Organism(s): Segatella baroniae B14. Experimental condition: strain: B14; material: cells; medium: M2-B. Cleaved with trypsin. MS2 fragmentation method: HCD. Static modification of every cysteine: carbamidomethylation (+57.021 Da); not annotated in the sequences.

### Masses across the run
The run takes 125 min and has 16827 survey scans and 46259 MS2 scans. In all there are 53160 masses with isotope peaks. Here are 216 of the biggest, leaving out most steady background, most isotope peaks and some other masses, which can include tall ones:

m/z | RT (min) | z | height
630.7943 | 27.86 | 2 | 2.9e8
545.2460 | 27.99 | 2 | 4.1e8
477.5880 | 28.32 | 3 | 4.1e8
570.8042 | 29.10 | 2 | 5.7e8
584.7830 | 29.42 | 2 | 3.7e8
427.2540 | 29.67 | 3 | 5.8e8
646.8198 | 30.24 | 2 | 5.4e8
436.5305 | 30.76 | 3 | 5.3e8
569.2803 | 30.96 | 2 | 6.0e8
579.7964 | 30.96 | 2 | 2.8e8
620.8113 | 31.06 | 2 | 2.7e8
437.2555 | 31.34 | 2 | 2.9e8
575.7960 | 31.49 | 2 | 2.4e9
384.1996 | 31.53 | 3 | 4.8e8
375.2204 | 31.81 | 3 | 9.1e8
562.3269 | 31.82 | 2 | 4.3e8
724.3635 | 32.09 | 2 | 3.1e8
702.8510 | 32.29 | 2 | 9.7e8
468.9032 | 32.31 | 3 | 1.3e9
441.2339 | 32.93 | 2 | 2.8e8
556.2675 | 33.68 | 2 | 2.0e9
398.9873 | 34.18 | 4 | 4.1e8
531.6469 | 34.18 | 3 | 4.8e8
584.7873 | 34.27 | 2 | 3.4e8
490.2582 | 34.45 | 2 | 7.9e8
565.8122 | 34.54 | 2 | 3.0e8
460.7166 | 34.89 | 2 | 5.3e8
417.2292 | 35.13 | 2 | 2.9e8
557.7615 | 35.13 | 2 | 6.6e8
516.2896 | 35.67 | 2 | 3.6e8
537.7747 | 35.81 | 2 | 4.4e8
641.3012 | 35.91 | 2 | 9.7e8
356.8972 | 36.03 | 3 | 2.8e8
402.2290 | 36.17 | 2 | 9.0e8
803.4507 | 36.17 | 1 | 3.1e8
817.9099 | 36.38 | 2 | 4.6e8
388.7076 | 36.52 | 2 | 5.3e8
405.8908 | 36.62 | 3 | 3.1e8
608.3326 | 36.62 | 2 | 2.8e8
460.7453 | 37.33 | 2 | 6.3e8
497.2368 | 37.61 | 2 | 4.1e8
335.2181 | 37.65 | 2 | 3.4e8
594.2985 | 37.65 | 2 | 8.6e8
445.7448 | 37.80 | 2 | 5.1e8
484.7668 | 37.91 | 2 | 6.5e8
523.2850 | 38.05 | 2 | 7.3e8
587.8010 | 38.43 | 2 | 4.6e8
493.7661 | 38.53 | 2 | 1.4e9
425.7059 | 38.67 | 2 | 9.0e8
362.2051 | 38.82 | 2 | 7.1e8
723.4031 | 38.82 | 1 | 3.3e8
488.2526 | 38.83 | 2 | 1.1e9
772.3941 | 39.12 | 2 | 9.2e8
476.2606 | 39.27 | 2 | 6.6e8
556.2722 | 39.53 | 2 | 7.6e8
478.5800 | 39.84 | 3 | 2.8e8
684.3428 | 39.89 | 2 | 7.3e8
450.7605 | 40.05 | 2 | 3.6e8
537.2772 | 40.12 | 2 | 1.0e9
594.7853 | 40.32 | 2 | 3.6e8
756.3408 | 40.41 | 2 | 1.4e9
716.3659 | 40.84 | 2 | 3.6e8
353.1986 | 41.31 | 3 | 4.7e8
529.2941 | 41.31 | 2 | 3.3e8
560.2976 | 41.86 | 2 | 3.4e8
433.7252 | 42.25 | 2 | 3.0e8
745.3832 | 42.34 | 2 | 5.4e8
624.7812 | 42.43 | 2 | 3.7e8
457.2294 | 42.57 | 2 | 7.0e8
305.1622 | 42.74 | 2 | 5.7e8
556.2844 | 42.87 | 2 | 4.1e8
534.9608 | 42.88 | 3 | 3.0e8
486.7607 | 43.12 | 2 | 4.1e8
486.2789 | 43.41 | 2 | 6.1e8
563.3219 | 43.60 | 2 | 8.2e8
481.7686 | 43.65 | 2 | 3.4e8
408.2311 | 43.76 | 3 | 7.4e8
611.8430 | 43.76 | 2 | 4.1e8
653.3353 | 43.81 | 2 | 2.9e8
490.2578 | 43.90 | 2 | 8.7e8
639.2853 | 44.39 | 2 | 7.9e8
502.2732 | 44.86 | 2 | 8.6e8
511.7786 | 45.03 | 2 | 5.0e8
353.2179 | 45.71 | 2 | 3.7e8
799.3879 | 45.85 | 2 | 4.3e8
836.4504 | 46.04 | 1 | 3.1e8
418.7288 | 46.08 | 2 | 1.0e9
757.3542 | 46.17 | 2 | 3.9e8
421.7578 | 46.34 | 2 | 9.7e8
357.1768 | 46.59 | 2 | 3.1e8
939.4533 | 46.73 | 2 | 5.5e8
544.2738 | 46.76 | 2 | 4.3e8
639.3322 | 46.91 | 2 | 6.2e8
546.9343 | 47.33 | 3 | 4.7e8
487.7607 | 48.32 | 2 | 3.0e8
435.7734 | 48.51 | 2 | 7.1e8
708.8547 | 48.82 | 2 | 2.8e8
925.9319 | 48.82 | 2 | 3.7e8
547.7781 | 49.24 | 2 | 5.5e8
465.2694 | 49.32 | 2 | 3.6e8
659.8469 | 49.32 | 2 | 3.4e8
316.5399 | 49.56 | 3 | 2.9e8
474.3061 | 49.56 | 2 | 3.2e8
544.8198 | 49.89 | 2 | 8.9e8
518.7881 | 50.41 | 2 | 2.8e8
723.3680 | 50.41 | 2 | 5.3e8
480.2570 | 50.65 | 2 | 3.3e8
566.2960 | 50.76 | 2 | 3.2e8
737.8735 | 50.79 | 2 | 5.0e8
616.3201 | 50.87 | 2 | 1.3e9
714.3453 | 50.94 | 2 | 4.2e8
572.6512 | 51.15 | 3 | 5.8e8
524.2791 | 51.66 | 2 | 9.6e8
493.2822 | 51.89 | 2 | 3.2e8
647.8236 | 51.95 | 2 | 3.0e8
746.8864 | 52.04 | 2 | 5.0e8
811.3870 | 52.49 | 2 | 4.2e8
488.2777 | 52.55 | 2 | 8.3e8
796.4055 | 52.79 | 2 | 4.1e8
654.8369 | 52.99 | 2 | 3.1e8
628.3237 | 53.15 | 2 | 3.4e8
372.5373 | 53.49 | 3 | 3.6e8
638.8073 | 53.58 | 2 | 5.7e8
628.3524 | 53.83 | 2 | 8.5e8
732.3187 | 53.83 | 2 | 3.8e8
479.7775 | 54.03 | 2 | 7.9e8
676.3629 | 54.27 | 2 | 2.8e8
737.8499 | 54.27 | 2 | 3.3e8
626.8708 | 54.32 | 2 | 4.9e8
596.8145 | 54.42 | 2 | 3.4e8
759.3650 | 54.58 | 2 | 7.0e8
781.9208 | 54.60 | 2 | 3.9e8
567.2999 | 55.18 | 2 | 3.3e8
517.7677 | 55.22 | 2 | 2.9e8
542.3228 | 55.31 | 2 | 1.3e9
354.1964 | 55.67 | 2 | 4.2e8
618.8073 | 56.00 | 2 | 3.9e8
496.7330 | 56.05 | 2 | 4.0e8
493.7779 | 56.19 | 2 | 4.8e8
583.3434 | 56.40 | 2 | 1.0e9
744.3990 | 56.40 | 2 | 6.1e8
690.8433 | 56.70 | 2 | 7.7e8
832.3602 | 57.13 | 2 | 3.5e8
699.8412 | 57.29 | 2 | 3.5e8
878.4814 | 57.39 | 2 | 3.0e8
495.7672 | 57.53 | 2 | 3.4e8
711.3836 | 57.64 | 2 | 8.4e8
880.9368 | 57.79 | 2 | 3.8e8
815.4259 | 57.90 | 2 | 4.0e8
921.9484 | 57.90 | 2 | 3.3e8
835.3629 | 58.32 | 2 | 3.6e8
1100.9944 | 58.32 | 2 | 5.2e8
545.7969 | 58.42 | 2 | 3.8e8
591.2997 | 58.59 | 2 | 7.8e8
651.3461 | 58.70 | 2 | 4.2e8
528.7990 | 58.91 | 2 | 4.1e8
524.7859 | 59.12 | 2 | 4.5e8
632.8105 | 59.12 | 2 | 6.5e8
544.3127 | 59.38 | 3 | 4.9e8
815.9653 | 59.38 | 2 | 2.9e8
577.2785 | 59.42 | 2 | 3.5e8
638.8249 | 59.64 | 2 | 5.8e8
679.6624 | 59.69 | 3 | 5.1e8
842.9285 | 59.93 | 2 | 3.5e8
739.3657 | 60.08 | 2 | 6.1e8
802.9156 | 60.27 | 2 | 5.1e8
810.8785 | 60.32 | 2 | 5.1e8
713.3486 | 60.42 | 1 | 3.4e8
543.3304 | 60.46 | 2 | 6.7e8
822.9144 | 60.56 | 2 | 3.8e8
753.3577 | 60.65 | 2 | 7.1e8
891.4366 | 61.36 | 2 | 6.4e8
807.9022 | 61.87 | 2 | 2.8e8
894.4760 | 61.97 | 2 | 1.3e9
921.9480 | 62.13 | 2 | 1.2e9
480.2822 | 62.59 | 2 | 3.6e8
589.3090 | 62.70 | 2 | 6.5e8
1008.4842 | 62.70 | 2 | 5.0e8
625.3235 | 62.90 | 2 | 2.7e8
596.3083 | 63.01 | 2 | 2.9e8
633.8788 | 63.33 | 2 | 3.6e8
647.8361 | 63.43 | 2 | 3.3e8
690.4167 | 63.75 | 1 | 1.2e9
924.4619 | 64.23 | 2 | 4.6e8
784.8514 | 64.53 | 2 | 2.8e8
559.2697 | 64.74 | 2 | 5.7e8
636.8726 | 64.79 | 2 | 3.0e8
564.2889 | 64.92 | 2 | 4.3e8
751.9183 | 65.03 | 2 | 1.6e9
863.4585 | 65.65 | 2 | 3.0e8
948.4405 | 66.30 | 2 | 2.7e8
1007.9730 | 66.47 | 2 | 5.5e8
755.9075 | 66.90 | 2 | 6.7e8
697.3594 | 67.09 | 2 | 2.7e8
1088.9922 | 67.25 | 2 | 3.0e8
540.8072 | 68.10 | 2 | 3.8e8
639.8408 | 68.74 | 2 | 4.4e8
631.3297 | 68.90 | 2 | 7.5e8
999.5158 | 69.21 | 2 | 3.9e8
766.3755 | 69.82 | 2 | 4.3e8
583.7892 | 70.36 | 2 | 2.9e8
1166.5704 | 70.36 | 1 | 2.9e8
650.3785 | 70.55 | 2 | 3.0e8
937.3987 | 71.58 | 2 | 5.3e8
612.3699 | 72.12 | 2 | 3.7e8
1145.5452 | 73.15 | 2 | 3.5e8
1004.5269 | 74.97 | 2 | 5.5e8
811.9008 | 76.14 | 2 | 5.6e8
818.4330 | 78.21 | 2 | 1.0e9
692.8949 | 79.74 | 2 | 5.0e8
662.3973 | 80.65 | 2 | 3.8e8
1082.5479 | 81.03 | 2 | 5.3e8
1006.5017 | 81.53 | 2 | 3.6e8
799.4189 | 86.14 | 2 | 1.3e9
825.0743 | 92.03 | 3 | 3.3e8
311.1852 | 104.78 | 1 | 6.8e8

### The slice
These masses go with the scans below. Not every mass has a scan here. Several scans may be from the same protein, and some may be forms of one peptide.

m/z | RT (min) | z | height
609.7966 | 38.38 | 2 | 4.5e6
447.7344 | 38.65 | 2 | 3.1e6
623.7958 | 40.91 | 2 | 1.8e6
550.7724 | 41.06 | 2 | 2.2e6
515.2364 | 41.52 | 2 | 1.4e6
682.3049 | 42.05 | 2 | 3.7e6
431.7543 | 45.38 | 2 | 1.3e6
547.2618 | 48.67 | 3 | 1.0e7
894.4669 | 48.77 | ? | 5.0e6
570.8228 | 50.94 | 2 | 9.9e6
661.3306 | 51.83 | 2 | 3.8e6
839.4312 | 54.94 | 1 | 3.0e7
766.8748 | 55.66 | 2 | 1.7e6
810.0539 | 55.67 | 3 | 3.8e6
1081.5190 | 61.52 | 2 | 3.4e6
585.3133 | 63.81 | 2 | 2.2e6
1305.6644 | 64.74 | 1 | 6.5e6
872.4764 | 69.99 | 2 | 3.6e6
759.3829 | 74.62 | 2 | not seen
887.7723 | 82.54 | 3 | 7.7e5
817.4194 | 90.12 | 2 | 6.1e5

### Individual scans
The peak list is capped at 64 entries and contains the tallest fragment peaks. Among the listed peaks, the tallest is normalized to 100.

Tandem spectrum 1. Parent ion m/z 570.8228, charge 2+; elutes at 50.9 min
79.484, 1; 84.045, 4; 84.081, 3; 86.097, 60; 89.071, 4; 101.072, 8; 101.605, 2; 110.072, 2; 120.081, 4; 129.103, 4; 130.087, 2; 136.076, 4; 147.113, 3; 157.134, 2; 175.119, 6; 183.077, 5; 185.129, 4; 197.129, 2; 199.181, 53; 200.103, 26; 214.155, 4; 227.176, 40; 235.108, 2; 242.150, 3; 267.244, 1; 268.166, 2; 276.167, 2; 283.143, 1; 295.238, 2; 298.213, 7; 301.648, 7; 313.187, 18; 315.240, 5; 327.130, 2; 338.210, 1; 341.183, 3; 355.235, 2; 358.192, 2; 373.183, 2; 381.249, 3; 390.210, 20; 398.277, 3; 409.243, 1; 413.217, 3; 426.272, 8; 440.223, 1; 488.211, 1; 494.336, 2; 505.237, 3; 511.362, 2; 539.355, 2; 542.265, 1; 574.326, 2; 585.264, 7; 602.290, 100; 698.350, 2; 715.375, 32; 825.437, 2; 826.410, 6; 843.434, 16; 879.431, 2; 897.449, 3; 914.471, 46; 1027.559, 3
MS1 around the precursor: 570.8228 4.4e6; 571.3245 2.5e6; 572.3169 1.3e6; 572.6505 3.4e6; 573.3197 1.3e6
Peak labels:
ion	m/z
y1 +R	175.12
y2 +T	276.17
y3 +N	390.21
y4 +D	505.24
y5 +P	602.29
y5^2	301.65
y6 +L	715.38
y6^2	358.19
y7 +Q	843.43
y8 +A	914.47
y9 +L	1027.56
b2 +LL	227.18
b3 +A	298.21
b4 +Q	426.27
b5 +L	539.36
y3-17	373.18
y4-17	488.21
y5-17	585.26
y6-17	698.35
y7-17	826.41
y7-18^2	413.22
y8-17	897.45
b4-17	409.24
a2	199.18
a4	398.28
a5	511.36
int(LA-28)	157.13
int(LA)	185.13
int(AQ)	200.10
int(QL-28)	214.16
int(QL)	242.15
int(LAQ)	313.19
int(PDN)	327.13
Q-17 immonium	84.05
L/I immonium	86.10
Q immonium	101.07
Ranked matches:
1. LLAQLPDNTR (0.99)

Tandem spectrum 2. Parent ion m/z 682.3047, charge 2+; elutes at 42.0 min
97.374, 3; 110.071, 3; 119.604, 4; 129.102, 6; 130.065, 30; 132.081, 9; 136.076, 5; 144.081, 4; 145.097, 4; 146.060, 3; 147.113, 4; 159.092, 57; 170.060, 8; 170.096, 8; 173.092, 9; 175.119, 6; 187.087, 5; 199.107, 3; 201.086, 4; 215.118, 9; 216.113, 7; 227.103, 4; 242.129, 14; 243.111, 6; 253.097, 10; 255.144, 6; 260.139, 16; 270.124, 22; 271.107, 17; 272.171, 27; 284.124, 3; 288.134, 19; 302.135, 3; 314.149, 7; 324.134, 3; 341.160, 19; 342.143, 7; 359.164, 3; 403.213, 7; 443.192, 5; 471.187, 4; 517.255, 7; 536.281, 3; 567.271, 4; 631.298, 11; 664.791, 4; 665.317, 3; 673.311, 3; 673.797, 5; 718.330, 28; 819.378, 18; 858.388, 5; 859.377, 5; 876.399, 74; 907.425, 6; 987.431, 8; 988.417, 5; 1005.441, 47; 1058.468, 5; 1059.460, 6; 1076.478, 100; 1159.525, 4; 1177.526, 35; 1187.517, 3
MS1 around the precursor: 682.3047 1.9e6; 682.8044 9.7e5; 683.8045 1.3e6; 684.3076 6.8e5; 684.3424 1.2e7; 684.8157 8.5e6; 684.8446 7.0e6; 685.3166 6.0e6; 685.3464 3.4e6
Peak labels:
ion	m/z
y1 +R	175.12
y2 +P	272.17
y3 +M	403.21
y4 +N	517.26
y5 +N	631.30
y6 +S	718.33
y7 +T	819.38
y8 +G	876.40
y9 +E	1005.44
y10 +A	1076.48
y11 +T	1177.53
b2 +WT	288.13
y2-17	255.14
y8-18	858.39
y8-17	859.38
y9-18	987.43
y9-17	988.42
y10-18	1058.47
y10-17	1059.46
y11-18	1159.53
b2-18	270.12
b3-18	341.16
a2	260.14
precursor-17^2	673.80
int(TA-28)	145.10
int(TA)	173.09
int(AE)	201.09
int(TAE-18)	284.12
int(TAE)	302.14
W immonium	159.09
Ranked matches:
1. WTAEGTSNNMPR (0.99)

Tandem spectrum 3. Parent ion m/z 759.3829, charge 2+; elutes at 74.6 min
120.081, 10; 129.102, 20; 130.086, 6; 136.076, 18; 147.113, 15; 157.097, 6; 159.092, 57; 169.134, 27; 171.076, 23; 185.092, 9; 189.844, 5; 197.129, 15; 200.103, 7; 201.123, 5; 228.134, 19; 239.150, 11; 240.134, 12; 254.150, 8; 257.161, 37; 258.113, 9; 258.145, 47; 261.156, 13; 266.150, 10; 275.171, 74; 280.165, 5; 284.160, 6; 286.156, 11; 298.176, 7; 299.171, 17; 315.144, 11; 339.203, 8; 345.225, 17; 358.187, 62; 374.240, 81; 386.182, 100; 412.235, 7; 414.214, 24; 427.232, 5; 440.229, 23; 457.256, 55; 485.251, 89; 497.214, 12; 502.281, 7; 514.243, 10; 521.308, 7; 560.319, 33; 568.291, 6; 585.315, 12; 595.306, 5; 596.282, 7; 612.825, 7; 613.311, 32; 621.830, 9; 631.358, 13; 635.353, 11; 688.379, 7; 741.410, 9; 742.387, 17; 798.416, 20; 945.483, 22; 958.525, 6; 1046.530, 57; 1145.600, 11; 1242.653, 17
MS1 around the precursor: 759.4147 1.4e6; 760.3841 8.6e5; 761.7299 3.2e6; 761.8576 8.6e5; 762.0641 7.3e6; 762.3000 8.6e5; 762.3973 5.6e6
Peak labels:
ion	m/z
y1 +K	147.11
y2 +N	261.16
y3 +L	374.24
y4 +F	521.31
y5 +N	635.35
y6 +Y	798.42
y7 +F	945.48
y8 +T	1046.53
y9 +V	1145.60
y10 +P	1242.65
y10^2	621.83
y1-18	129.10
y1-17	130.09
y10-18^2	612.83
y10-17^2	613.31
b2-18	171.08
int(SPV-18)	266.15
int(PVT-18)	280.17
int(SPV)	284.16
int(PVT)	298.18
F immonium	120.08
Y immonium	136.08
Ranked matches:
1. STSPVTFYNFLNK (0.99)

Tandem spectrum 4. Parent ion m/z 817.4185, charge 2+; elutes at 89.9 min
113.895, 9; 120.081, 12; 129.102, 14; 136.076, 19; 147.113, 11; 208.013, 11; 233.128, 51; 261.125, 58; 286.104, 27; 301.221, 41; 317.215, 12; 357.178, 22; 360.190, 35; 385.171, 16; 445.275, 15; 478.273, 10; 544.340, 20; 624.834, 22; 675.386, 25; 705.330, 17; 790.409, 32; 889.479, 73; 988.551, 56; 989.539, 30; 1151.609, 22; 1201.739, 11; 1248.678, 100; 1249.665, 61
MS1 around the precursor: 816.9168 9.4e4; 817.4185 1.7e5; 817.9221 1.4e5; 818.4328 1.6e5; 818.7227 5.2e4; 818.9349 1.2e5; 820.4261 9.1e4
Peak labels: no assignments
Ranked matches: unidentified

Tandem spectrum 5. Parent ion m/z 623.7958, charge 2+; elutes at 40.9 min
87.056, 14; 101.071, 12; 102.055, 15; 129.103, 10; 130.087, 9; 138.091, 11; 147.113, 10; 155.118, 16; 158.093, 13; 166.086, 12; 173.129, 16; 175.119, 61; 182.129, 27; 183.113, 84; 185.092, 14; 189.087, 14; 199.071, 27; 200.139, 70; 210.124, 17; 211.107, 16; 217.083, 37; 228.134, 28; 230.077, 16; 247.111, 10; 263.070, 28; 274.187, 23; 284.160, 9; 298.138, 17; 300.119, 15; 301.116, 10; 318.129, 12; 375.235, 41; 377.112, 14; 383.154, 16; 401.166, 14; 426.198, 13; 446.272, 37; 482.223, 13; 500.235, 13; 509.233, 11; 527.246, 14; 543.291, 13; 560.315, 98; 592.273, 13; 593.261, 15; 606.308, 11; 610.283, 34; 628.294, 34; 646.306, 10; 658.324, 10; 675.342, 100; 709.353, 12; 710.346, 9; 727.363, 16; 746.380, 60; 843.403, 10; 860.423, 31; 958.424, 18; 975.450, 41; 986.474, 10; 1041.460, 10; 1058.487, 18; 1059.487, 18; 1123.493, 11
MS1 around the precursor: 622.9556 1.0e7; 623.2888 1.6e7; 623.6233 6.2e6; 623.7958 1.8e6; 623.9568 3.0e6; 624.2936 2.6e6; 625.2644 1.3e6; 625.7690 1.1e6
Peak labels: no assignments
Ranked matches: no confident match
Several fragments fit a peptide of similar m/z: QVSETTVM[+15.9949]DNADNATVR, charge 3, m/z 622.95; its peaks: y1 175.12, b2 228.13, y2 274.19, y3 375.24, y4 446.27, y5 560.32, b6 646.31, y6 675.34, y7 746.38, y8 860.42, y9 975.45

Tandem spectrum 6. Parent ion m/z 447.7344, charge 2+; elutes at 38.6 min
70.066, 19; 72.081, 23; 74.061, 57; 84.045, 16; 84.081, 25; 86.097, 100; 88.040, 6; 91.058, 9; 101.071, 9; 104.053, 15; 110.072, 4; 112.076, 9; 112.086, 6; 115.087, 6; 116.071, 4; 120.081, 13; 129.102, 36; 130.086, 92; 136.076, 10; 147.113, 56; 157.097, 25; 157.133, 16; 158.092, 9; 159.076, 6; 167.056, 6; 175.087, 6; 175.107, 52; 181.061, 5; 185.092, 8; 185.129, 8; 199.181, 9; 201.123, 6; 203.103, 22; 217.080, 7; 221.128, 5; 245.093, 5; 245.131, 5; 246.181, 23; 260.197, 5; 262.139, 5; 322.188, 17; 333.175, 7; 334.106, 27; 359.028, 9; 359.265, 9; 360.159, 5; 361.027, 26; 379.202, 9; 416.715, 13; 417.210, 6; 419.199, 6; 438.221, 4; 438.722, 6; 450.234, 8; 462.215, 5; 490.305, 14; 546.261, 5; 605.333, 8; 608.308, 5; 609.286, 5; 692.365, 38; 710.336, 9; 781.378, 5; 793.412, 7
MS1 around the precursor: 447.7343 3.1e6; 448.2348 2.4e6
Peak labels:
ion	m/z
y1 +K	147.11
y2 +V	246.18
y3 +L	359.27
y4 +M	490.31
y5 +D	605.33
y6 +S	692.37
y7 +T	793.41
b2 +TT	203.10
y1-18	129.10
y1-17	130.09
b2-18	185.09
a1	74.06
a2	175.11
a3	262.14
int(ML)	245.13
int(SDM)	334.11
int(DML)	360.16
V immonium	72.08
K-17 immonium	84.08
L/I immonium	86.10
D immonium	88.04
M immonium	104.05
Ranked matches:
1. TTSDMLVK (0.99)

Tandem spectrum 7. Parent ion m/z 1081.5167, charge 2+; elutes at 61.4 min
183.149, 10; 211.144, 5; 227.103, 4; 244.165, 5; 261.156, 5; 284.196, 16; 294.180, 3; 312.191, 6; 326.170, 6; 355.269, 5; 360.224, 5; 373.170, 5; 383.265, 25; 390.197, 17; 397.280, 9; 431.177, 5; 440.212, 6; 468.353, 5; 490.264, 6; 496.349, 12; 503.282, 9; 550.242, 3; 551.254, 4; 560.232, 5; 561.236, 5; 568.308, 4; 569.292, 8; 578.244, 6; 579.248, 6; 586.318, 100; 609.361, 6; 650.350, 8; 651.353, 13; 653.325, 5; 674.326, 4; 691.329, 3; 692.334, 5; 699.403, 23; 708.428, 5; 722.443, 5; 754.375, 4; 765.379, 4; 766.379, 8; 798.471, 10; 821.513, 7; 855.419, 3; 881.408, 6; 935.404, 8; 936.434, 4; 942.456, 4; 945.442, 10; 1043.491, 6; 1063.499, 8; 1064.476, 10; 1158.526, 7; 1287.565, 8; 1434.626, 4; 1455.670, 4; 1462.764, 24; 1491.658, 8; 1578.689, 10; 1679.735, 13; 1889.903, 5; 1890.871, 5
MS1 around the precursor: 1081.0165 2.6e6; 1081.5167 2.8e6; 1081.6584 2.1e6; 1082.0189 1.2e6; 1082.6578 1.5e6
Peak labels:
ion	m/z
y5	490.26
y6 +Y	653.33
y7 +T	754.38
y8 +T	855.42
y9 +S	942.46
y10 +T	1043.49
y11 +D	1158.53
y12 +E	1287.57
y13 +F	1434.63
y14 +G	1491.66
y15 +S	1578.69
y16 +T	1679.74
y18^2 +PI	945.44
y18-18^2	936.43
a3	244.17
Ranked matches:
1. ASIPITSGFEDTSTTYTNAGK selected as M+1 (0.99)

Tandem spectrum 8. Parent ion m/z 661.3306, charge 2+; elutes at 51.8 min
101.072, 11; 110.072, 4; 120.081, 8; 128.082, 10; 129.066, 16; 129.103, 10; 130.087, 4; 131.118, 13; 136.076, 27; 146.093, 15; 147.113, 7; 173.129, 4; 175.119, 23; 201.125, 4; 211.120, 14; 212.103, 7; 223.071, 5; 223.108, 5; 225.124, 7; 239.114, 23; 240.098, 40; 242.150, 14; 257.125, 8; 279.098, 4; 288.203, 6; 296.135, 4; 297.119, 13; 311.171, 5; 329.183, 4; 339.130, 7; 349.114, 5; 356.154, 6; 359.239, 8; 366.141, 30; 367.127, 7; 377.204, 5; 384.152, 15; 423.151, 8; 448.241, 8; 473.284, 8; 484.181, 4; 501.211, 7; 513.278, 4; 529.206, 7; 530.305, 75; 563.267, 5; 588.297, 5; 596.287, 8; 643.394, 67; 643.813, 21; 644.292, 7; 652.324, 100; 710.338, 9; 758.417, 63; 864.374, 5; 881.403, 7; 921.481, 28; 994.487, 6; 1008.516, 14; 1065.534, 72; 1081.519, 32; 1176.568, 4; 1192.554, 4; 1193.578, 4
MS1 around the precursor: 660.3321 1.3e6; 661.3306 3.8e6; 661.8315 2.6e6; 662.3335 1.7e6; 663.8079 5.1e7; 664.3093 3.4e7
Peak labels:
ion	m/z
y1 +R	175.12
y2 +L	288.20
y3 +A	359.24
y4 +N	473.28
y5 +G	530.31
y6 +I	643.39
y7 +D	758.42
y8 +Y	921.48
y9 +S	1008.52
y10 +G	1065.53
b2 +QQ	257.13
y5-17	513.28
y11-17	1176.57
y11-18^2	588.30
b2-18	239.11
b2-17	240.10
b3-18	296.14
b3-17	297.12
b4-17	384.15
a1	101.07
precursor-18^2	652.32
int(YD)	279.10
int(GSYD)	423.15
Y immonium	136.08
Ranked matches:
1. QQGSYDIGNALR (0.99)

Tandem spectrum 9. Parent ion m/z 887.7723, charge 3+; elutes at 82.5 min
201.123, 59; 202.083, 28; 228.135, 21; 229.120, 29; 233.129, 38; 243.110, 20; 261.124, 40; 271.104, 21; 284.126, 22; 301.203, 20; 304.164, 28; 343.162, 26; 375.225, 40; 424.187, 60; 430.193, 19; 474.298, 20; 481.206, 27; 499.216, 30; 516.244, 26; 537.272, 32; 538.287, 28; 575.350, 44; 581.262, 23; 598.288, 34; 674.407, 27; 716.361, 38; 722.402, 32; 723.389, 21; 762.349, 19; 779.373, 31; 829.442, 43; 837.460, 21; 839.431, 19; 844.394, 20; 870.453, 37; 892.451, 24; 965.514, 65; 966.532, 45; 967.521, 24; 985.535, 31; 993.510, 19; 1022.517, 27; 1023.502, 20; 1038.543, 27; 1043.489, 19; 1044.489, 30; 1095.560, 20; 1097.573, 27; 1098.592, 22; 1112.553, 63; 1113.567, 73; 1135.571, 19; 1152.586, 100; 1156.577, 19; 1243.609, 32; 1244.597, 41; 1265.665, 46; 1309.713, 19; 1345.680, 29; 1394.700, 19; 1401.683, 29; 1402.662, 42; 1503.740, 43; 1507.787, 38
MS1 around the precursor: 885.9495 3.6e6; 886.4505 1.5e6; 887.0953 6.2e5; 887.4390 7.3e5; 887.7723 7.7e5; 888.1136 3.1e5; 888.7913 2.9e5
Peak labels:
ion	m/z
y3 +LDK	375.23
y4 +V	474.30
y5 +T	575.35
y6 +V	674.41
y7 +Y	837.46
y9 +NS	1038.54
y10 +N	1152.59
y11 +I	1265.67
y13 +NQ	1507.79
y15^2 +YI	892.45
y17^2 +PY	1022.52
b2 +DL	229.12
b3 +N	343.16
b4 +S	430.19
y10-17	1135.57
b5-18	499.22
b6-18	598.29
a2	201.12
int(PYY)	424.19
int(PYYI)	537.27
int(PYYINQ)	779.37
Ranked matches:
1. DLNSSVPYYINQINNSYVTVLDK selected as M+2 (0.55)
2. DLNSSVPYYIN[+0.9840]QINNSYVTVLDK selected as M+1 (0.25)
3. DLNSSVPYYINQ[+0.9840]INNSYVTVLDK selected as M+1 (0.10)
Deamidation and a 13C precursor both add about 1 Da.

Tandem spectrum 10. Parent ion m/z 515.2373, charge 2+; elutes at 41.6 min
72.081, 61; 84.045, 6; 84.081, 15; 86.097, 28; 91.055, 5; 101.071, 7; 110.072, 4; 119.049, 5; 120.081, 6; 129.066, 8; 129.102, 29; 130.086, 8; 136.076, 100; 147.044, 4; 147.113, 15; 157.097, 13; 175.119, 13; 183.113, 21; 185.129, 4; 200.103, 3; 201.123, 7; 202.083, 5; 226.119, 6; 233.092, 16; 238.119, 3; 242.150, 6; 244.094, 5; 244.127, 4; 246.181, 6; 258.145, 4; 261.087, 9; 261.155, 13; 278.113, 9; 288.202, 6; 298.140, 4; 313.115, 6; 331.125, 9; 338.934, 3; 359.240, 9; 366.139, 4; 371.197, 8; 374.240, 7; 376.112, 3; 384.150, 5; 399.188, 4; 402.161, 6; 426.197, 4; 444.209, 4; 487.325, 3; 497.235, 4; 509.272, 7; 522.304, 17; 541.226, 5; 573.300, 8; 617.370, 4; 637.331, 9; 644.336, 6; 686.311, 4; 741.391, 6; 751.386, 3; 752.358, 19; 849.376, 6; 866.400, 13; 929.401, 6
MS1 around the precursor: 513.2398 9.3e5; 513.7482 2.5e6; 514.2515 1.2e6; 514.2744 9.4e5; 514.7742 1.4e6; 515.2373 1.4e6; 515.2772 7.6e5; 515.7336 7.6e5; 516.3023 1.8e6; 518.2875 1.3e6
Peak labels:
ion	m/z
y1 +R	175.12
y2 +L	288.20
y3 +A	359.24
y4 +Y	522.30
y5 +D	637.33
y6 +D	752.36
y7 +N	866.40
b2 +YN	278.11
y7-17	849.38
b2-17	261.09
b3-17	376.11
L/I immonium	86.10
Y immonium	136.08
Ranked matches:
1. YNDDYALR (0.99)

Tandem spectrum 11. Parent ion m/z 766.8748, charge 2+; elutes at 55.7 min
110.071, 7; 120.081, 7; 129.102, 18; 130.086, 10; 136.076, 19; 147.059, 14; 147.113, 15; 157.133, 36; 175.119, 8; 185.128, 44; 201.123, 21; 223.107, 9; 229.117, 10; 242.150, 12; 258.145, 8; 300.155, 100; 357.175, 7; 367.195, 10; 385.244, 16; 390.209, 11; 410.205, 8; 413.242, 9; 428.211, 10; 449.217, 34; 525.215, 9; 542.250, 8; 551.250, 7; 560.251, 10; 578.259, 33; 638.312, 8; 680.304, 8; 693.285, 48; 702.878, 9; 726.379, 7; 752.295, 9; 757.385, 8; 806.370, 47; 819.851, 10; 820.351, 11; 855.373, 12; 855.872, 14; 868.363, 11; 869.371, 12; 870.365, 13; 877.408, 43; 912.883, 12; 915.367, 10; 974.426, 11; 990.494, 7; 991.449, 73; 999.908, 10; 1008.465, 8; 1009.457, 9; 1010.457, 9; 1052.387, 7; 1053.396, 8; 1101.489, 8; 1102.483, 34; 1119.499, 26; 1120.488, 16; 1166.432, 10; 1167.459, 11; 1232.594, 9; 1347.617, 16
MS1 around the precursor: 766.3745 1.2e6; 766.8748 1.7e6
Peak labels: no assignments
Ranked matches: no peptide assigned

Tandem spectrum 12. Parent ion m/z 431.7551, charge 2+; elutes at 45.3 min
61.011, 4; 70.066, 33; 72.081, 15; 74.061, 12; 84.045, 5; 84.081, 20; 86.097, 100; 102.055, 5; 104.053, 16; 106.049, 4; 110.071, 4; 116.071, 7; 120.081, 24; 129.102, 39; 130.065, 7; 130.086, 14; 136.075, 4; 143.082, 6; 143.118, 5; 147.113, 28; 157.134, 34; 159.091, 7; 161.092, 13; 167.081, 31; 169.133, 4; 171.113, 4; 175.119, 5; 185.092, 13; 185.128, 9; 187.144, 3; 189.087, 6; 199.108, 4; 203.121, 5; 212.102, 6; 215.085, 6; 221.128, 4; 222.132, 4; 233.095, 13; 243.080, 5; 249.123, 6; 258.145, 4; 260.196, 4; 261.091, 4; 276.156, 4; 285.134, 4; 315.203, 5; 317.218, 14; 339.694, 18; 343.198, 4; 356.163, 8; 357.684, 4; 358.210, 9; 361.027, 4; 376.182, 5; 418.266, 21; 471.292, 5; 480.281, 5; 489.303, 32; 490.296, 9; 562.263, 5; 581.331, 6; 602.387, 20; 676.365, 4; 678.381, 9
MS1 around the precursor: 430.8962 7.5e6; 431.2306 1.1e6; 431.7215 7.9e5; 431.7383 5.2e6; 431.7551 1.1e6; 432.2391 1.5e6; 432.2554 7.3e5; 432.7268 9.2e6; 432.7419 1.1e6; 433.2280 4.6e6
Peak labels:
ion	m/z
y1 +K	147.11
y3 +AV	317.22
y4 +Y	480.28
y5 +T	581.33
y6 +P	678.38
y6^2	339.69
b2 +AL	185.13
y1-18	129.10
y1-17	130.09
a2	157.13
P immonium	70.07
V immonium	72.08
T immonium	74.06
K-17 immonium	84.08
L/I immonium	86.10
Y immonium	136.08
Ranked matches:
1. ALPTYAVK (0.80)

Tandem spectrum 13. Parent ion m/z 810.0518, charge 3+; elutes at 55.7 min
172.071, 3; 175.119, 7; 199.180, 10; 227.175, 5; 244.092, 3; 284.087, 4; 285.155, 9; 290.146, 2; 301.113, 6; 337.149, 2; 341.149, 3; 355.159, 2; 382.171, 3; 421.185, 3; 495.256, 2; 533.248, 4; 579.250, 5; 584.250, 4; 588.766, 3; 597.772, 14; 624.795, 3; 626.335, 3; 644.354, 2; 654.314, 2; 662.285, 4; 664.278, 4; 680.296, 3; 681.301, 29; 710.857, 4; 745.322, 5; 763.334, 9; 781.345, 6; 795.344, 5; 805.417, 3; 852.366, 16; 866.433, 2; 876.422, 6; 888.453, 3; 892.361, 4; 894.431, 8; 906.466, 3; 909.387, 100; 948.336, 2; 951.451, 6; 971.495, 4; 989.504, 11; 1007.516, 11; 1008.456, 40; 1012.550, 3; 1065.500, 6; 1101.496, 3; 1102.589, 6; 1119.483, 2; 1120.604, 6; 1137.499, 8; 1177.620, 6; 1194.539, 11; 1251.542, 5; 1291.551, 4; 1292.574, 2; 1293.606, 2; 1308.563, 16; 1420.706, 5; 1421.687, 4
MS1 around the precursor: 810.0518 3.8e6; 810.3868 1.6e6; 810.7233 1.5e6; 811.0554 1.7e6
Peak labels:
ion	m/z
y1 +R	175.12
y2 +D	290.15
y3 +M	421.19
y4 +Y	584.25
y5 +P	681.30
y6 +N	795.34
y7 +G	852.37
y8 +G	909.39
y9 +V	1008.46
y10 +E	1137.50
y11 +N	1251.54
y12 +G	1308.56
y21^2	1101.50
b2 +IL	227.18
b8	805.42
b9 +T	906.47
b10 +T	1007.52
b11 +I	1120.60
b12 +G	1177.62
b14 +NE	1420.71
b14^2	710.86
y5-17	664.28
y8-17	892.36
y10-18	1119.48
b9-18	888.45
b10-18	989.50
b10-18^2	495.26
b11-18	1102.59
a2	199.18
int(GN)	172.07
int(NE)	244.09
int(IGN)	285.16
int(GNE)	301.11
int(PGHGTE)	579.25
Ranked matches:
1. ILPGHGTETTIGNEVGGNPYMDR (0.90)

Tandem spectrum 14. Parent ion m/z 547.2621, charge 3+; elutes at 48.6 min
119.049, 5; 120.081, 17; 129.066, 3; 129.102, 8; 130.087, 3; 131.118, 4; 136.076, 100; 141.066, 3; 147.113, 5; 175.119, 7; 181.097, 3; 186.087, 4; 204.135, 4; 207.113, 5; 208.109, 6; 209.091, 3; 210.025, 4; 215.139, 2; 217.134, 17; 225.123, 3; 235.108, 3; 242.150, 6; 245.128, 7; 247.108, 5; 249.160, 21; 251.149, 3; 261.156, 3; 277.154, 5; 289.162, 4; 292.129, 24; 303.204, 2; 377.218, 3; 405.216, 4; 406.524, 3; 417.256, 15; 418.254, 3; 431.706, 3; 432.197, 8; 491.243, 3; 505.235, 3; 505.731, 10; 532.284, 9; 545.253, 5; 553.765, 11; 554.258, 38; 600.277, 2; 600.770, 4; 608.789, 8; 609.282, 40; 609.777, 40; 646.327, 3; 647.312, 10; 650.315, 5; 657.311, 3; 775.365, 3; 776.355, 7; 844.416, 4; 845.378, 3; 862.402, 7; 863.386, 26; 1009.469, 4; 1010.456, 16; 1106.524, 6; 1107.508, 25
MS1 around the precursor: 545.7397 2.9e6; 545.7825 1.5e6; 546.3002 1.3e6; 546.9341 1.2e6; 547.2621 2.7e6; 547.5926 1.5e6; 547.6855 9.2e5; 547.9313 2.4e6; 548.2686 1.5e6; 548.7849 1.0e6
Peak labels: no assignments
Ranked matches: no confident match
Several fragments fit a peptide of similar m/z: GAYIQPFSENDKNR, charge 3, m/z 546.93; its peaks: b2 129.07, y1 175.12, y2 289.16, b3 292.13, b4 405.22, y3 417.26, y4 532.28, y5 646.33, y6 775.37, y7 862.40, y8 1009.47, y9 1106.52, b10 1107.51

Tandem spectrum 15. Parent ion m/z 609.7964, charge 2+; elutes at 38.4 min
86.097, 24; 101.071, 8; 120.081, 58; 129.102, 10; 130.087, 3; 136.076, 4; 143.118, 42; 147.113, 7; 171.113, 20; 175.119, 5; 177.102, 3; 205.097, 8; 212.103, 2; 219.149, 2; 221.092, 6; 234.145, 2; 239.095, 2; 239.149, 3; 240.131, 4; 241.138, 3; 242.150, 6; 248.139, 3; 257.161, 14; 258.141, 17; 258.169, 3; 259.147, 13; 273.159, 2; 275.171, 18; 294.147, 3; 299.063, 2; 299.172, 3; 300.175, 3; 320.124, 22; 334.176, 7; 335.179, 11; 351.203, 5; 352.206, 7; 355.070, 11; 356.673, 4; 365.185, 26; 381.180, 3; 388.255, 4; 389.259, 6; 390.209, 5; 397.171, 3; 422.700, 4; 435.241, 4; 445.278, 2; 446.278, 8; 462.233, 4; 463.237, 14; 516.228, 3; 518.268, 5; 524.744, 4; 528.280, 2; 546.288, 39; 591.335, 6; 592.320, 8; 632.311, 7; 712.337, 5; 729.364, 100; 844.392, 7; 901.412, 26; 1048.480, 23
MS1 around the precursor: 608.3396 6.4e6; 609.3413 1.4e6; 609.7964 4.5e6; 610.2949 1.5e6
Peak labels:
ion	m/z
y1 +R	175.12
y3 +NT	390.21
y4 +Q	518.27
y5 +N	632.31
y6 +P	729.36
y6^2	365.19
y7 +D	844.39
y7^2	422.70
y8 +G	901.41
y9 +F	1048.48
y9^2	524.74
b2 +AV	171.11
y6-17	712.34
y6-17^2	356.67
y9-17^2	516.23
a2	143.12
int(FG-28)	177.10
int(FG)	205.10
int(PN)	212.10
int(FGD)	320.12
Q immonium	101.07
F immonium	120.08
Ranked matches:
1. AVFGDPNQNTR (0.99)

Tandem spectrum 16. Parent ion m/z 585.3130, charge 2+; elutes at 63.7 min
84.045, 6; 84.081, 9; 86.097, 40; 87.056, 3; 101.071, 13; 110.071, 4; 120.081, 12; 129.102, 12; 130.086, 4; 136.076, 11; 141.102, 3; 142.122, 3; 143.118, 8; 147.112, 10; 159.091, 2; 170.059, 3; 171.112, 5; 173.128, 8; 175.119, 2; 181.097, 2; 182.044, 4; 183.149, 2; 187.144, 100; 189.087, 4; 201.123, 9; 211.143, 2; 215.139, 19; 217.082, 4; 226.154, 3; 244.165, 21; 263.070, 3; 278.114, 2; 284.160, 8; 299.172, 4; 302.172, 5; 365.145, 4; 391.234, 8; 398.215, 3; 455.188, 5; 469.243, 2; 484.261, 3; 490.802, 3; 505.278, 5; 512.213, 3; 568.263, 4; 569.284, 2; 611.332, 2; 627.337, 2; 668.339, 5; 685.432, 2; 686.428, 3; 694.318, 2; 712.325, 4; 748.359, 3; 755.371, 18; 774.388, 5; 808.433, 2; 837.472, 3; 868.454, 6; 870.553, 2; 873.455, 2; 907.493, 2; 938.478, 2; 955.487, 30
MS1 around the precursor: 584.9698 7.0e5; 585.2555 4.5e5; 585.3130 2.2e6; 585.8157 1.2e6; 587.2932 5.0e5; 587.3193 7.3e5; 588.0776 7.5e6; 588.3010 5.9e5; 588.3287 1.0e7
Peak labels:
ion	m/z
y1 +K	147.11
y2 +P	244.17
y3 +F	391.23
y4 +N	505.28
y5 +Y	668.34
y6 +S	755.37
y7 +L	868.45
y8 +S	955.49
b2 +TL	215.14
b3 +S	302.17
y1-18	129.10
y1-17	130.09
y2-18	226.15
y8-18^2	469.24
b3-18	284.16
a2	187.14
int(LS-28)	173.13
int(LS)	201.12
int(YN)	278.11
int(SYN)	365.15
int(SYNF)	512.21
K-17 immonium	84.08
L/I immonium	86.10
N immonium	87.06
F immonium	120.08
Y immonium	136.08
Ranked matches:
1. TLSLSYNFPK (0.99)

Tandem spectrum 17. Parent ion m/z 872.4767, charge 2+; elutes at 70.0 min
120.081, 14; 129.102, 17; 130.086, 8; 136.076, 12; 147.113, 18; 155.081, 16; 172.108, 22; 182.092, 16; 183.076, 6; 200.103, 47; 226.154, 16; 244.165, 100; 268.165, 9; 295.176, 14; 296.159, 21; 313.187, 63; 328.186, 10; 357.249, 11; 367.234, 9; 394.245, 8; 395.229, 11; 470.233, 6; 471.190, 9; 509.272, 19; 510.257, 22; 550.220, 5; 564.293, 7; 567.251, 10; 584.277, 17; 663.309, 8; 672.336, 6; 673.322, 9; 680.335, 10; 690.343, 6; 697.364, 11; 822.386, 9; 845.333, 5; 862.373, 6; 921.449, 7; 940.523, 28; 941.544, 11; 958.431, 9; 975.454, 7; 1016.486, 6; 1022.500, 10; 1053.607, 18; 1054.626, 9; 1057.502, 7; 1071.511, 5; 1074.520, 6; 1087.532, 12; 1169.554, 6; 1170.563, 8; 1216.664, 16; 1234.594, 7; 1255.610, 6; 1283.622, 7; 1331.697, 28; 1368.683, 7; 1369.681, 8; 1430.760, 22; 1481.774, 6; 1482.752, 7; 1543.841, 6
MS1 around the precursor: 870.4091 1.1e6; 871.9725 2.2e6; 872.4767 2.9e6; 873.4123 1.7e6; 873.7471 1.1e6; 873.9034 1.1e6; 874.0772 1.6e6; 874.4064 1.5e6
Peak labels:
ion	m/z
y1 +K	147.11
y2 +P	244.17
y3 +I	357.25
y8	940.52
y9 +I	1053.61
y10 +Y	1216.66
y11 +D	1331.70
y12 +V	1430.76
y13 +I	1543.84
b2 +QA	200.10
b3 +I	313.19
b6 +VDY	690.34
y1-18	129.10
y1-17	130.09
y2-18	226.15
b2-18	182.09
b2-17	183.08
b3-18	295.18
b3-17	296.16
b4-18	394.25
b4-17	395.23
b5-18	509.27
b5-17	510.26
b6-18	672.34
b6-17	673.32
b11-18	1255.61
b12-18	1368.68
b12-17	1369.68
b13-18	1481.77
b13-17	1482.75
a2	172.11
int(IVD)	328.19
int(NNQL)	470.23
int(NNNQ)	471.19
Y immonium	136.08
Ranked matches:
1. QAIVDYINNNQLIPK selected as M+1 (0.99)

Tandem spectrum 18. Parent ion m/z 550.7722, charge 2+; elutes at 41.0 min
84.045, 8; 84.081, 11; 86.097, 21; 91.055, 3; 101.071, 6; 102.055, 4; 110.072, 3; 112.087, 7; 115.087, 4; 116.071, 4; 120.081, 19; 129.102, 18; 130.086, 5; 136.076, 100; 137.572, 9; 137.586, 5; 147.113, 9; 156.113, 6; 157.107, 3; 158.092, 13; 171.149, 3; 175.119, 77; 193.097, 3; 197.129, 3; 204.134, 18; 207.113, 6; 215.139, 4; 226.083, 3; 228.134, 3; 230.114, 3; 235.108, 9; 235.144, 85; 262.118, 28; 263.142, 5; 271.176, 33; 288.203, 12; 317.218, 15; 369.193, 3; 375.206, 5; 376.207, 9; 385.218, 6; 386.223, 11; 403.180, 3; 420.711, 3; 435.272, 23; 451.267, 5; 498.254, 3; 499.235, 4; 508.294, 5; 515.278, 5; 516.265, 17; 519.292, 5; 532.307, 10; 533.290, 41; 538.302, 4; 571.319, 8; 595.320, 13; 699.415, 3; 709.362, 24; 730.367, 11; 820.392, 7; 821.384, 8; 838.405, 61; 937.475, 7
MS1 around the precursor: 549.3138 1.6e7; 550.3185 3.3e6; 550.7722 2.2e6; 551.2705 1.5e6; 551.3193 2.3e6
Peak labels:
ion	m/z
y1 +R	175.12
y2 +L	288.20
y3 +Y	451.27
y4 +S	538.30
y5 +G	595.32
y6 +N	709.36
y7 +E	838.41
y8 +V	937.48
b2 +YV	263.14
y1-18	157.11
y1-17	158.09
y2-17	271.18
y7-18	820.39
y7-17	821.38
a2	235.14
E-18 immonium	84.05
L/I immonium	86.10
E immonium	102.06
R-17 immonium	112.09
Y immonium	136.08
Ranked matches:
1. YVENGSYLR (0.99)

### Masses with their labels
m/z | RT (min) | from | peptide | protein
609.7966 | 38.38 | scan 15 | AVFGDPNQNTR | TonB-dependent receptor, plug (D8E0M3)
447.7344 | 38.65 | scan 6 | TTSDMLVK | TonB-dependent receptor, plug (D8E0M3)
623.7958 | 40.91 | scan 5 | unassigned | -
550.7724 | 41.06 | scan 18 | YVENGSYLR | TonB-dependent receptor, plug (D8E0M3)
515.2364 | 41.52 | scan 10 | YNDDYALR | GLPGLI family protein (D8DZ58)
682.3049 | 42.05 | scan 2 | WTAEGTSNNMPR | TonB-dependent receptor, plug (D8E0M3)
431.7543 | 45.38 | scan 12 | ALPTYAVK (uncertain) | TonB-dependent receptor, plug (D8E0M3), if the peptide is right
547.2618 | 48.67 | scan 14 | unassigned | -
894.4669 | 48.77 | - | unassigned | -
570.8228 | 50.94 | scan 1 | LLAQLPDNTR | Metallo-beta-lactamase family protein (D8DYY5)
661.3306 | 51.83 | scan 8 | QQGSYDIGNALR | TonB-dependent receptor, plug (D8E0M3)
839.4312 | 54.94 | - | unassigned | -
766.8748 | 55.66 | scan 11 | unassigned | -
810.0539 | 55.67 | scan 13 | ILPGHGTETTIGNEVGGNPYMDR | Metallo-beta-lactamase family protein (D8DYY5)
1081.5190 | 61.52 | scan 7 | ASIPITSGFEDTSTTYTNAGK selected as M+1 | TonB-dependent receptor, plug (D8E0M3)
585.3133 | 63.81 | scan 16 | TLSLSYNFPK | TonB-dependent receptor, plug (D8E0M3)
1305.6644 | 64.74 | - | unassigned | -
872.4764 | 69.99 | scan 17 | QAIVDYINNNQLIPK selected as M+1 | Metallo-beta-lactamase family protein (D8DYY5)
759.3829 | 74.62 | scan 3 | STSPVTFYNFLNK | GLPGLI family protein (D8DZ58)
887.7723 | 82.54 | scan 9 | DLNSSVPYYINQINNSYVTVLDK selected as M+2 (uncertain) | TonB-dependent receptor, plug (D8E0M3)
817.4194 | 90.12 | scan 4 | unassigned | -

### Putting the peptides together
- Scans 1, 13 and 17: 3 peptides of Metallo-beta-lactamase family protein (PBR_2630, D8DYY5, Segatella baroniae). These scans cover residues 40-54 and 182-214 of its 214 residues.
- Scans 2, 6, 7, 8, 9, 15, 16 and 18: 8 peptides of TonB-dependent receptor, plug (PBR_0848, D8E0M3, Segatella baroniae). These scans cover residues 368-379, 694-722, 758-780, 894-916, 921-929 and 932-941 of its 998 residues. Scan 12 may belong here too.
- Scans 3 and 10: 2 peptides of GLPGLI family protein (PBR_2771, D8DZ58, Segatella baroniae). These scans cover residues 34-41 and 200-212 of its 245 residues.